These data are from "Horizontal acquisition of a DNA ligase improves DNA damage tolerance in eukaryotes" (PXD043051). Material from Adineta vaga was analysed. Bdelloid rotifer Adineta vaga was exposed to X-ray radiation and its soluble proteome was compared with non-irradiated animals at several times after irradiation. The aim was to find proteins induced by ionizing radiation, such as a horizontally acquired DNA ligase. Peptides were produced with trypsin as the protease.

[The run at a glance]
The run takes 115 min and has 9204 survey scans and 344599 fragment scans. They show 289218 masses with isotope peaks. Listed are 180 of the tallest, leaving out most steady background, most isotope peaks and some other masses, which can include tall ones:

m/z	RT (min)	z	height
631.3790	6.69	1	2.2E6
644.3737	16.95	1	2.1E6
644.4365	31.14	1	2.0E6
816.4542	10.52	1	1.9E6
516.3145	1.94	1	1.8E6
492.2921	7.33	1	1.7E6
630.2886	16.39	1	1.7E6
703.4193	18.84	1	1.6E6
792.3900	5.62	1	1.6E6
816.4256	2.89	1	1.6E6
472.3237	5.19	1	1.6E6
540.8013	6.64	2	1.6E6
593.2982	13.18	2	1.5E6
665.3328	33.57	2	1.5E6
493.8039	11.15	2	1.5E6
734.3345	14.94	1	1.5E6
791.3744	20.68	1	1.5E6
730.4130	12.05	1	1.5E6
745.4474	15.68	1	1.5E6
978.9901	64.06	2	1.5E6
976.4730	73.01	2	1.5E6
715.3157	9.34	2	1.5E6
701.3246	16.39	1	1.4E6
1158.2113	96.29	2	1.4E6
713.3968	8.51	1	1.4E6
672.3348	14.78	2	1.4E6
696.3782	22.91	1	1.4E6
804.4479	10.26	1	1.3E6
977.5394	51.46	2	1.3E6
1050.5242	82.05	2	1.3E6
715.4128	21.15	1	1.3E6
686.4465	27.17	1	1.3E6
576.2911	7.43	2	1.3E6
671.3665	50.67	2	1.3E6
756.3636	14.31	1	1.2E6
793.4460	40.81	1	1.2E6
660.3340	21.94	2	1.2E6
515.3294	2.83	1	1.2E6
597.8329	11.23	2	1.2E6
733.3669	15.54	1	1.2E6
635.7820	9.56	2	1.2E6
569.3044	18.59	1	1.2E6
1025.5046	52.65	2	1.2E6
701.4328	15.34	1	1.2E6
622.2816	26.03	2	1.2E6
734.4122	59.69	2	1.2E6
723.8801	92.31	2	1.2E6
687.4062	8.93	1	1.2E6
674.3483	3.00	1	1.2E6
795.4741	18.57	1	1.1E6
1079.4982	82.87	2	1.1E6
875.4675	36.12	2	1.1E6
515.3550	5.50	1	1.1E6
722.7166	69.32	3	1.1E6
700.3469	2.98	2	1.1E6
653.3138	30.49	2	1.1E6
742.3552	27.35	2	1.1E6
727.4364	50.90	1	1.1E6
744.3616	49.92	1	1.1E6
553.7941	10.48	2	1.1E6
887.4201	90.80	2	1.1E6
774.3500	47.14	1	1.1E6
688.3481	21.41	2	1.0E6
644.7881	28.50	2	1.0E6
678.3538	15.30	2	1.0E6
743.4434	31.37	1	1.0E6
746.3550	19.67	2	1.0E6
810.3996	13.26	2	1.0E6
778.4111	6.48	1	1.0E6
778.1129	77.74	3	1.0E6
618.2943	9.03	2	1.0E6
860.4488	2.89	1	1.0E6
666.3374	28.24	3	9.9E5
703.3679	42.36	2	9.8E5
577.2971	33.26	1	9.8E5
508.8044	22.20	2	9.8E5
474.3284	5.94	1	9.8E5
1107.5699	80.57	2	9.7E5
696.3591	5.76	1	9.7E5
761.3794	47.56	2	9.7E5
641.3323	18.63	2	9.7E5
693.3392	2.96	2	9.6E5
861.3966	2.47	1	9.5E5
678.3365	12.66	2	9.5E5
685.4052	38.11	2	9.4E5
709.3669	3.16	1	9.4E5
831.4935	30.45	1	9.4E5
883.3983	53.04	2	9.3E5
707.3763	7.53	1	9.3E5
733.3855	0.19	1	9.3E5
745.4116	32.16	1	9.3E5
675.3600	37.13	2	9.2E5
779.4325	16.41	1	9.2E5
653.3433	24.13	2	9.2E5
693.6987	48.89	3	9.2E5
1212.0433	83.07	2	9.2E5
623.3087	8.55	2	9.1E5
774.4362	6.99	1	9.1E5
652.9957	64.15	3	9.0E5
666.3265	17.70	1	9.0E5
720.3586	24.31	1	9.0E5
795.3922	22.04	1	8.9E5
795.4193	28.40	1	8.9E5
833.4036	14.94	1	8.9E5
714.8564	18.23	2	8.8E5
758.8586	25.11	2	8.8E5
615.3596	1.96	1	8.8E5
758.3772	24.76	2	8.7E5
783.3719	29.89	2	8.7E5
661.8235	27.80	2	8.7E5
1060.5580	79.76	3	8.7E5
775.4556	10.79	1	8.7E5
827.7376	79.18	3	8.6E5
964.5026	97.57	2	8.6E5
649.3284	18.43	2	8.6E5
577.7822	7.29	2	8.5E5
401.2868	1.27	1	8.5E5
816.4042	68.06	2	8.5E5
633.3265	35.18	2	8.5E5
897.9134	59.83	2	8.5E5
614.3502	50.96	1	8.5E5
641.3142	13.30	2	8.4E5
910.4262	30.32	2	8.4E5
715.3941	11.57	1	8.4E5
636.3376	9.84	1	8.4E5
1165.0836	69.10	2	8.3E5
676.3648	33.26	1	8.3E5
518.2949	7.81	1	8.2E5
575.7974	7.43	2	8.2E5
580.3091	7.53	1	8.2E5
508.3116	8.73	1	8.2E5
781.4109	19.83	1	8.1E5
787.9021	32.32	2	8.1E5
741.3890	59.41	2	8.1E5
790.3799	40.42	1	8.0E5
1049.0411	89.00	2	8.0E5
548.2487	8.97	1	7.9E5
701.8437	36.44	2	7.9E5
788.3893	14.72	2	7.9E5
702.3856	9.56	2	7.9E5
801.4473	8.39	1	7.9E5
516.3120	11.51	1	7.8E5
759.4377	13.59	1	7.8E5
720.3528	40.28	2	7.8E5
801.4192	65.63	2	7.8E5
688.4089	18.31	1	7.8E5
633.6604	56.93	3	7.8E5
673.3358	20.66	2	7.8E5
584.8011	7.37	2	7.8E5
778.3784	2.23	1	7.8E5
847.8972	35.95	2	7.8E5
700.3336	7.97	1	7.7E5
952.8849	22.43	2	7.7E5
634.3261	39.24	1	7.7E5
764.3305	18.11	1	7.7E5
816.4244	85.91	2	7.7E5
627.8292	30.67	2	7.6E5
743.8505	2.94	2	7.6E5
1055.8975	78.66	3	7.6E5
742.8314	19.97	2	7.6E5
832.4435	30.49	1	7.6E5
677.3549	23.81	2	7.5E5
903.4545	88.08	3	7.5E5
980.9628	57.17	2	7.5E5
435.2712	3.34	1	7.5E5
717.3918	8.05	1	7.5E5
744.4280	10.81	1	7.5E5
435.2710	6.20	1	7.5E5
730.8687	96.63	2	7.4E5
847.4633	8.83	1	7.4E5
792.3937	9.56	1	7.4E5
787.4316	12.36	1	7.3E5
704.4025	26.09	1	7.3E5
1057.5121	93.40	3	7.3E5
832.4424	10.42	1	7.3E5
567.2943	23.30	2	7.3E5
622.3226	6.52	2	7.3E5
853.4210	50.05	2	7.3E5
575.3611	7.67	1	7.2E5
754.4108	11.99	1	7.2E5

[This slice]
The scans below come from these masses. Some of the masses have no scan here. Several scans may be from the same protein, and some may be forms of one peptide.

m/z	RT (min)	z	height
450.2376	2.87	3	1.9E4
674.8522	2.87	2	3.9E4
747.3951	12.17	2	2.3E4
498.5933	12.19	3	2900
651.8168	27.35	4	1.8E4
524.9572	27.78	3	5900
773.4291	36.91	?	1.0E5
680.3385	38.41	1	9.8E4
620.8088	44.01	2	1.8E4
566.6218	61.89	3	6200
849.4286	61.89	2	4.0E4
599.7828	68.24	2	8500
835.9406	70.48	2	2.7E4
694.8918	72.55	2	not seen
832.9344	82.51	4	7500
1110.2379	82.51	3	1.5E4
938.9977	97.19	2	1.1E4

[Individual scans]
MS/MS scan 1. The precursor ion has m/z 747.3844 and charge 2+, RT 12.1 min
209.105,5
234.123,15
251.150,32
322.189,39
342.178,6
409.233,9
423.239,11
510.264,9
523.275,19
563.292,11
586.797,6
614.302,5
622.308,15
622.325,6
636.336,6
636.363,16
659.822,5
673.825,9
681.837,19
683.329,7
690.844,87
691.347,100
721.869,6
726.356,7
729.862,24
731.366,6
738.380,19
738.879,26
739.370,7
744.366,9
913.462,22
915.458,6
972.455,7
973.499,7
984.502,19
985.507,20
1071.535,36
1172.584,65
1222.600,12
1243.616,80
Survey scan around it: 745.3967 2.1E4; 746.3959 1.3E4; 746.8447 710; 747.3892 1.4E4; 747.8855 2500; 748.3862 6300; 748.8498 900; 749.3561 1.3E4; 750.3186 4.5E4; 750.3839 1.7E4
Suggested sequence: IHSVSGYNINHPR
How sure: secure, 99%
Matched peaks:
251.150 → b2
342.178 → internal-NIN
409.233 → y3
523.275 → y4
563.292 → b6-H2O
622.308 → y11 2+
636.363 → y5
681.837 → y12-H2O 2+
690.844 → y12 2+
691.347 → y12 2+ M+1
726.356 → b7-H2O
738.380 → parent-H2O 2+
738.879 → parent-NH3 2+
744.366 → b7
913.462 → y7
1222.600 → b11
1243.616 → y11

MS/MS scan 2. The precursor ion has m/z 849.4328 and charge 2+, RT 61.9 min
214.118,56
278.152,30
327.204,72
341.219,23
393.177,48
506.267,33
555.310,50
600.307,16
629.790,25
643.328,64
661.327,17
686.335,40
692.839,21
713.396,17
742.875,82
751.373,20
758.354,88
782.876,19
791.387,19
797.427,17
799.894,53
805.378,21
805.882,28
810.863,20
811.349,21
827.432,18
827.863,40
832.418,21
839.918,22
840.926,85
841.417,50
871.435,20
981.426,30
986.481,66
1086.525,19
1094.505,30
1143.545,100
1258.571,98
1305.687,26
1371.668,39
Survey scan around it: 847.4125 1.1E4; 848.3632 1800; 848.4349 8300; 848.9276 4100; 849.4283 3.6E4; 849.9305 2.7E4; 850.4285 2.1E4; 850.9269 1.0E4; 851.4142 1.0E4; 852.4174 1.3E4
Suggested sequence: VNLLDGTNIDHIDMK
How sure: secure, 99%
Matched peaks:
214.118 → b2
278.152 → y2
327.204 → b3
341.219 → internal-NLL
393.177 → y3
506.267 → y4
555.310 → b5
629.790 → y11 2+
643.328 → y5
686.335 → y12 2+
713.396 → b7
742.875 → y13 2+
758.354 → y6
791.387 → y14-NH3 2+
799.894 → y14 2+
827.432 → b8
840.926 → parent-NH3 2+
871.435 → y7
1086.525 → y9
1143.545 → y10
1258.571 → y11
1305.687 → b12
1371.668 → y12

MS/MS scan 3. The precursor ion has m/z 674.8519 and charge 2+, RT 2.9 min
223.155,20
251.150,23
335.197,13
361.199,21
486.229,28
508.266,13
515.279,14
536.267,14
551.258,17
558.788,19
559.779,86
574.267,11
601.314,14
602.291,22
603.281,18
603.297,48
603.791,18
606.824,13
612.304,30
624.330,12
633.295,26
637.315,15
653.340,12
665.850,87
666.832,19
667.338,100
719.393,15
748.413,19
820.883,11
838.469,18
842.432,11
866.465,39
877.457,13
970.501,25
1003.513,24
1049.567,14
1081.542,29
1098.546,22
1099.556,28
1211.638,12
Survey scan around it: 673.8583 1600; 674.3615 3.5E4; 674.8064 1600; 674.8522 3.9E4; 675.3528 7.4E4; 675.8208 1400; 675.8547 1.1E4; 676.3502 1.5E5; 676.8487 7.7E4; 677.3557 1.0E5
Suggested sequence: HIQQLQEHTSK
How sure: secure, 99%
Matched peaks:
223.155 → a2
251.150 → b2
335.197 → y3
361.199 → b3-H2O
665.850 → parent-H2O 2+
748.413 → b6
842.432 → y7
877.457 → b7
970.501 → y8
1081.542 → y9-NH3
1098.546 → y9
1099.556 → y9 M+1
1211.638 → y10

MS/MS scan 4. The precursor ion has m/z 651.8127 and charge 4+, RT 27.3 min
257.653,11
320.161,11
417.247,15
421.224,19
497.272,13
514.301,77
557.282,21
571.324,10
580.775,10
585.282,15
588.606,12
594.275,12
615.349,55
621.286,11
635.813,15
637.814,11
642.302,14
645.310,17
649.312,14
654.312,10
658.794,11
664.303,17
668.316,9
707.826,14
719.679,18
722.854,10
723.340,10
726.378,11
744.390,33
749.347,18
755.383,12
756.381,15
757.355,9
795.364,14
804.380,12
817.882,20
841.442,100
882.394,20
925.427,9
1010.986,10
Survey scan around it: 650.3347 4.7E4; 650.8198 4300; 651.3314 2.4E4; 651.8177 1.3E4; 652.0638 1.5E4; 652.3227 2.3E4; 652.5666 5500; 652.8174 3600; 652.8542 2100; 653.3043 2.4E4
Suggested sequence: GYVQHGIYQNYAEHEPETAIER
How sure: probable, 90%
Matched peaks:
320.161 → b3
417.247 → y3
557.282 → a5
571.324 → y5-H2O
580.775 → b10 2+
585.282 → b5
642.302 → b6
719.679 → y18 3+
755.383 → b7
925.427 → y15 2+

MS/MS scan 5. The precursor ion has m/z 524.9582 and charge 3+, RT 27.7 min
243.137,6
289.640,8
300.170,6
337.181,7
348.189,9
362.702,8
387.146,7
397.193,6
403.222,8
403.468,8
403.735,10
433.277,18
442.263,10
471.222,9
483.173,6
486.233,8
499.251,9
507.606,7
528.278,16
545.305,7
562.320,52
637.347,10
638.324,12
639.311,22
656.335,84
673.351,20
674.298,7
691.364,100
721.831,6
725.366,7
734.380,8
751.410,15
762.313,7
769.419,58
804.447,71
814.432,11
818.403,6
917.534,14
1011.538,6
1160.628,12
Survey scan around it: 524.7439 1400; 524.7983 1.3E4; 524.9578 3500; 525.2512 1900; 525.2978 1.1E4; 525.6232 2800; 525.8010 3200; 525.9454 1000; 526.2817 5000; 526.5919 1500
Suggested sequence: GKNIDQIIEEGTKK
How sure: secure, 99%
Matched peaks:
300.170 → b3
337.181 → y6-H2O 2+
433.277 → y4
471.222 → internal-NIDQ
528.278 → b5
562.320 → y5
637.347 → y11 2+
638.324 → b6-H2O
639.311 → b6-NH3
656.335 → b6
673.351 → y6-H2O
691.364 → y6
751.410 → b7-H2O
769.419 → b7
804.447 → y7
917.534 → y8
1011.538 → b9
1160.628 → y10

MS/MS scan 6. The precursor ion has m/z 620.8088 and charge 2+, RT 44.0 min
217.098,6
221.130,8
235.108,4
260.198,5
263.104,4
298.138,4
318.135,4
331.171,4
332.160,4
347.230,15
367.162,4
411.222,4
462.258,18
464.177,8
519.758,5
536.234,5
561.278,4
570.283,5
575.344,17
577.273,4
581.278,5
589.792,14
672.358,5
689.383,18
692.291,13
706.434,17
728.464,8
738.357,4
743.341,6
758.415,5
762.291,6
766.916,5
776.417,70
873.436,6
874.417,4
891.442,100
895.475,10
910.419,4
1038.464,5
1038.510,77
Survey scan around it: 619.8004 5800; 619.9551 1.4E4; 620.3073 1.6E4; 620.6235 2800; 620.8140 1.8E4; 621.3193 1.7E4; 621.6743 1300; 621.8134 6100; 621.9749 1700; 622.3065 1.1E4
Suggested sequence: TTFDSNLDSLK
How sure: secure, 99%
Matched peaks:
235.108 → internal-FD-CO
260.198 → y2
263.104 → internal-FD
332.160 → b3-H2O
347.230 → y3
462.258 → y4
464.177 → internal-FDSN
519.758 → y9 2+
561.278 → y10-H2O 2+
570.283 → y10 2+
575.344 → y5
672.358 → y6-NH3
689.383 → y6
758.415 → y7-H2O
776.417 → y7
873.436 → y8-H2O
874.417 → y8-NH3
891.442 → y8
1038.510 → y9

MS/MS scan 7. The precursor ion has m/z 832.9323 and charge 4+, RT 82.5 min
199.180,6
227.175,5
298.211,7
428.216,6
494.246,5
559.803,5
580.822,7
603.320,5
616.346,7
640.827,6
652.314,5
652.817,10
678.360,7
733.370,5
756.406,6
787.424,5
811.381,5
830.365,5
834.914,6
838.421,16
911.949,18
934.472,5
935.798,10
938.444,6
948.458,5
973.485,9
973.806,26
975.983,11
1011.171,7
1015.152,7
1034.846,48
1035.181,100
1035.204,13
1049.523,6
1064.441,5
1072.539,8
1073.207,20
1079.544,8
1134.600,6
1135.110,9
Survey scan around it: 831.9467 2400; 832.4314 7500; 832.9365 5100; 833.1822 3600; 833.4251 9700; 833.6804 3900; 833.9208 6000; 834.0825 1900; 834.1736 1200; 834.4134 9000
Suggested sequence: LIALNELHQQAFQFSTALSHYEAEQQALK
How sure: probable, 90%
Matched peaks:
199.180 → a2
227.175 → b2
298.211 → b3
428.216 → internal-ALNE
580.822 → b10 2+
616.346 → b11 2+
652.314 → y11 2+
787.424 → y7
838.421 → y15 2+
911.949 → y16 2+
973.485 → y25 3+
975.983 → y17 2+
1011.171 → y26 3+
1034.846 → y27 3+
1035.181 → y27 3+ M+1
1049.523 → y18 2+
1072.539 → y28 3+
1079.544 → y9

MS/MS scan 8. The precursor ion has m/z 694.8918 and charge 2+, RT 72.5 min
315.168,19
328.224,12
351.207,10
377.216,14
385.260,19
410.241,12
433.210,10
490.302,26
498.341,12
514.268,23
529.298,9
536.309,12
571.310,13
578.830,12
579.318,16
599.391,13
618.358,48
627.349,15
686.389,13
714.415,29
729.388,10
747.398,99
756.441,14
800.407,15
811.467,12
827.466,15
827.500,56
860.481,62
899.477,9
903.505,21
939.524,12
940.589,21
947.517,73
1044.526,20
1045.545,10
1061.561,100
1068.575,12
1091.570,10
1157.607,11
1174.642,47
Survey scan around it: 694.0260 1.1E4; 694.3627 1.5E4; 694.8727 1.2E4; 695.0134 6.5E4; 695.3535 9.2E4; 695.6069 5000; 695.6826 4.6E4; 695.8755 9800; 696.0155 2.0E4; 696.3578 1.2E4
Suggested sequence: TLLNSLEQLTTR
How sure: secure, 99%
Matched peaks:
315.168 → internal-LNS
328.224 → b3
377.216 → y3
490.302 → y4
529.298 → b5
578.830 → y10-H2O 2+
579.318 → y10-NH3 2+
618.358 → y5
686.389 → parent-NH3 2+
729.388 → y6-H2O
747.398 → y6
860.481 → y7
899.477 → b8
947.517 → y8
1044.526 → y9-NH3
1061.561 → y9
1157.607 → y10-NH3
1174.642 → y10

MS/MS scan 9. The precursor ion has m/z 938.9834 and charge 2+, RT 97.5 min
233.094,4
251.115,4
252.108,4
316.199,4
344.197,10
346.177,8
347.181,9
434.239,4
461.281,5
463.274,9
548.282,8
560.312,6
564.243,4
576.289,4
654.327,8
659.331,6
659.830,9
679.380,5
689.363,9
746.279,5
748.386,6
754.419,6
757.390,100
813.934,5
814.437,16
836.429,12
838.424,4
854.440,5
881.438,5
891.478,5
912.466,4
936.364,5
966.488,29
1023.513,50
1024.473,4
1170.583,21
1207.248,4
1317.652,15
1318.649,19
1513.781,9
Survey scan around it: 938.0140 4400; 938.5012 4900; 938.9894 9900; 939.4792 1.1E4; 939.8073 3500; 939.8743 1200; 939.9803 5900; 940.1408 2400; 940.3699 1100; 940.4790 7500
Suggested sequence: YSIPVFFGPDFFAEIK
How sure: probable, 90%
Matched peaks:
233.094 → b2-H2O
344.197 → internal-PVF
346.177 → b3-H2O
560.312 → b5
659.331 → y11 2+
659.830 → y11 2+ M+1
689.363 → b6-H2O
748.386 → y13-H2O 2+
754.419 → y6
757.390 → y13 2+
813.934 → y14 2+
836.429 → b7-H2O
854.440 → b7
966.488 → y8
1023.513 → y9
1170.583 → y10
1317.652 → y11
1318.649 → y11 M+1
1513.781 → y13

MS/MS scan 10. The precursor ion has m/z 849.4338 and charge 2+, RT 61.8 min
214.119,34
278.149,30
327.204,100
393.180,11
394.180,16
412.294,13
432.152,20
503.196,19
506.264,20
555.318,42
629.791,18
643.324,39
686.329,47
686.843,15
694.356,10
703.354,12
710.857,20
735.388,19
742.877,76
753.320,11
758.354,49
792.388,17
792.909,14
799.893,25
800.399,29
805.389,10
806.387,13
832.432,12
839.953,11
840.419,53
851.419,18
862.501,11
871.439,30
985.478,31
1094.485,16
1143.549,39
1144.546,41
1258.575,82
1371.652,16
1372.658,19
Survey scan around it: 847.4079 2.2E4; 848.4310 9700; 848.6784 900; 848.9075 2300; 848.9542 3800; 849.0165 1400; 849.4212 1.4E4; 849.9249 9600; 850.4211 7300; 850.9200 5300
The same precursor as scan 2 and at about the same time. Shared peaks include that scan's y7, y10, y11, y11 2+, y12, y12 2+, y13 2+ and y14 2+.
Suggested sequence: VNLLDGTNIDHIDMK
How sure: secure, 99%
Matched peaks:
214.119 → b2
278.149 → y2
327.204 → b3
393.180 → y3
506.264 → y4
555.318 → b5
629.791 → y11 2+
643.324 → y5
686.329 → y12 2+
710.857 → b13 2+
742.877 → y13 2+
758.354 → y6
799.893 → y14 2+
800.399 → y14 2+ M+1
840.419 → parent-H2O 2+
871.439 → y7
985.478 → y8
1143.549 → y10
1144.546 → y10 M+1
1258.575 → y11
1371.652 → y12
1372.658 → y12 M+1

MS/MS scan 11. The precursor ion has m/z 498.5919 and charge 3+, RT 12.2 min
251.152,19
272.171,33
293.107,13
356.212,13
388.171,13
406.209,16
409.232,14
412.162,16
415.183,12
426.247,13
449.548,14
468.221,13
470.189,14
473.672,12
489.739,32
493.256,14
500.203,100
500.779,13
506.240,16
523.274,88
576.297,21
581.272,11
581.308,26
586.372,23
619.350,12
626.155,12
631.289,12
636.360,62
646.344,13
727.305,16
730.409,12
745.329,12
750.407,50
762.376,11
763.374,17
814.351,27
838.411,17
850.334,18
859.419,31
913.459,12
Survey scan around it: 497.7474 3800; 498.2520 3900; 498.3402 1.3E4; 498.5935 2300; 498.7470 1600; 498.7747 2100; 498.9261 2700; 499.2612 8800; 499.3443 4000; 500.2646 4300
Same neutral mass as scan 1, in a different charge state and at about the same time. The peaks in common include scan 1's b2, y3, y4, y5 and y7.
Suggested sequence: IHSVSGYNINHPR
How sure: secure, 99%
Matched peaks:
251.152 → b2
272.171 → y2
409.232 → y3
506.240 → y4-NH3
523.274 → y4
581.308 → b6
636.360 → y5
750.407 → y6
913.459 → y7

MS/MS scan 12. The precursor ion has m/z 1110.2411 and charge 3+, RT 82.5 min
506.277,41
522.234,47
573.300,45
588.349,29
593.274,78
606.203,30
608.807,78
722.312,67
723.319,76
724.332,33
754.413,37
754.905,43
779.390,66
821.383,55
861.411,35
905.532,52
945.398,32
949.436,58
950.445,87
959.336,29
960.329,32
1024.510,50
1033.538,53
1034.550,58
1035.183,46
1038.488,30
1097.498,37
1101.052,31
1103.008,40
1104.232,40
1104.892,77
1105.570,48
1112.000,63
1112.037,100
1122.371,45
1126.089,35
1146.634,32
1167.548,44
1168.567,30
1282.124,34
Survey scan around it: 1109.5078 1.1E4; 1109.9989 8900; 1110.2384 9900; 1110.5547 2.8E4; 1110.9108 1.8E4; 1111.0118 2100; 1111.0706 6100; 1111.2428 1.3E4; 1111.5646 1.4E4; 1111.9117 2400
Suggested sequence: LIALNELHQQAFQFSTALSHYEAEQQALK
How sure: uncertain, 60%
Matched peaks:
608.807 → y10 2+
1104.232 → parent-H2O 3+

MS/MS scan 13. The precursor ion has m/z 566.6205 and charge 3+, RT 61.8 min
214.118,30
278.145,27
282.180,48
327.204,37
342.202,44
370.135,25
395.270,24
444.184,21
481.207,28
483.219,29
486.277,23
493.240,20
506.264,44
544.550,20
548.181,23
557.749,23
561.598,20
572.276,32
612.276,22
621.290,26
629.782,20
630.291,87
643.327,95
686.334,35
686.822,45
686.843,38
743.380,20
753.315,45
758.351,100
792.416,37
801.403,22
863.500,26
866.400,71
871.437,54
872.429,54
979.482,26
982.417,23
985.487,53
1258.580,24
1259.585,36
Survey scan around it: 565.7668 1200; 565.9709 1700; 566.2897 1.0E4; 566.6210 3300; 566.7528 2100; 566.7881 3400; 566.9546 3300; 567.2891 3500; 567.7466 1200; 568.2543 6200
Same neutral mass as scan 2, at another charge and at about the same time. The peaks in common include scan 2's b3, y4, y5, y6, y7, y11, y11 2+ and y12 2+.
Suggested sequence: VNLLDGTNIDHIDMK
How sure: secure, 99%
Matched peaks:
214.118 → b2
327.204 → b3
342.202 → internal-LLD
481.207 → internal-DHID
493.240 → y8 2+
506.264 → y4
572.276 → y10 2+
629.782 → y11 2+
643.327 → y5
686.334 → y12 2+
758.351 → y6
871.437 → y7
985.487 → y8
1258.580 → y11
1259.585 → y11 M+1

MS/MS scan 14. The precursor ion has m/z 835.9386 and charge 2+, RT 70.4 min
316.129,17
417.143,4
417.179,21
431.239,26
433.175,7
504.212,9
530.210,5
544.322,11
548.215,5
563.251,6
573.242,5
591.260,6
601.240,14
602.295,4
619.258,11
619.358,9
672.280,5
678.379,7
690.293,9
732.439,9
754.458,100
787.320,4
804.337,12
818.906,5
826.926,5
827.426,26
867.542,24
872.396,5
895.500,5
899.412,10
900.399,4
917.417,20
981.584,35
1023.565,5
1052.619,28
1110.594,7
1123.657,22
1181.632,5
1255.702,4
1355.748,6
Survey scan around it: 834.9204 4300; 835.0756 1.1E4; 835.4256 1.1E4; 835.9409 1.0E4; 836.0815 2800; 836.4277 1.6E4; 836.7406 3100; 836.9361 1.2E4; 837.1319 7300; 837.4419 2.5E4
Suggested sequence: WETMAANLPIIQQR
How sure: secure, 99%
Matched peaks:
316.129 → b2
417.179 → b3
431.239 → y3
433.175 → internal-ETMA
530.210 → b4-H2O
544.322 → y4
548.215 → b4
591.260 → a5
601.240 → b5-H2O
619.258 → b5
672.280 → b6-H2O
678.379 → y12 2+
690.293 → b6
754.458 → y6
787.320 → b7-NH3
804.337 → b7
826.926 → parent-H2O 2+
827.426 → parent-NH3 2+
867.542 → y7
899.412 → b8-H2O
900.399 → b8-NH3
917.417 → b8
981.584 → y8
1052.619 → y9
1123.657 → y10
1355.748 → y12

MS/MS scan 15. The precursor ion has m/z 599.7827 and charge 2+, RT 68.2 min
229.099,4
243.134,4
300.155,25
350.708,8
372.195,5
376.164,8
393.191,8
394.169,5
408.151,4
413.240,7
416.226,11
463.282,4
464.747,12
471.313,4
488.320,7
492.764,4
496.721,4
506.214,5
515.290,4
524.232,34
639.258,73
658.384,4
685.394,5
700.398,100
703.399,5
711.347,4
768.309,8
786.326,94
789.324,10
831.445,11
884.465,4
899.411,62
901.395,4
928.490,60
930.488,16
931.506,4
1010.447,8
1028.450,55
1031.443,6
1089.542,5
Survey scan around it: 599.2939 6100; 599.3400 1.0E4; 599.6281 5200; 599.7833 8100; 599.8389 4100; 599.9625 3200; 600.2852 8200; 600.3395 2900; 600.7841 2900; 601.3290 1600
Suggested sequence: AVELFDMMSR
How sure: secure, 99%
Matched peaks:
243.134 → internal-EL
300.155 → b3
376.164 → y3-NH3
393.191 → y3
413.240 → b4
524.232 → y4
639.258 → y5
786.326 → y6
899.411 → y7
1010.447 → y8-H2O
1028.450 → y8

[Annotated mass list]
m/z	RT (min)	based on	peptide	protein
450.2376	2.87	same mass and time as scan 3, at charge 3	HIQQLQEHTSK	Dynactin subunit 2 (A0A813QP84)
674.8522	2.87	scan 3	HIQQLQEHTSK	Dynactin subunit 2 (A0A813QP84)
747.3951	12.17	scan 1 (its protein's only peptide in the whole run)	IHSVSGYNINHPR	Uncharacterized protein (A0A813Q2Q9) (rests on one peptide)
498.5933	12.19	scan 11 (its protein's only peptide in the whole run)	IHSVSGYNINHPR	Uncharacterized protein (A0A813Q2Q9) (rests on one peptide)
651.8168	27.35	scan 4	GYVQHGIYQNYAEHEPETAIER	a variant or close relative of Dynactin subunit 2 (A0A813QP84)
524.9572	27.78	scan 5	GKNIDQIIEEGTKK	Large ribosomal subunit protein P2 (A0A816EM27)
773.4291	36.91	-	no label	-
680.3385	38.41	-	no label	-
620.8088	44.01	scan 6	TTFDSNLDSLK	Dynactin subunit 2 (A0A813QP84)
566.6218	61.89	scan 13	VNLLDGTNIDHIDMK	Dynactin subunit 2 (A0A813QP84)
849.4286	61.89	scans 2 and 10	VNLLDGTNIDHIDMK	Dynactin subunit 2 (A0A813QP84)
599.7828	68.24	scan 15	AVELFDMMSR	Dynactin subunit 2 (A0A813QP84)
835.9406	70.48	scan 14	WETMAANLPIIQQR	Dynactin subunit 2 (A0A813QP84)
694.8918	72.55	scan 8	TLLNSLEQLTTR	a variant or close relative of Dynactin subunit 2 (A0A813QP84)
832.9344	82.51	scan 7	LIALNELHQQAFQFSTALSHYEAEQQALK	Dynactin subunit 2 (A0A813QP84)
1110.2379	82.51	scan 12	LIALNELHQQAFQFSTALSHYEAEQQALK (uncertain)	Dynactin subunit 2 (A0A813QP84), if the peptide is right
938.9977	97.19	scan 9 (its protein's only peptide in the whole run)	YSIPVFFGPDFFAEIK	Fe2OG dioxygenase domain-containing protein (A0A814Q7C1) (rests on one peptide)

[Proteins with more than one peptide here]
- Scans 2, 3, 4, 6, 7, 8, 10, 13, 14 and 15: 8 peptides of Dynactin subunit 2 (BJG266_LOCUS3014, A0A813QP84, Adineta steineri) or of its close relatives. Scan 12 may belong here too.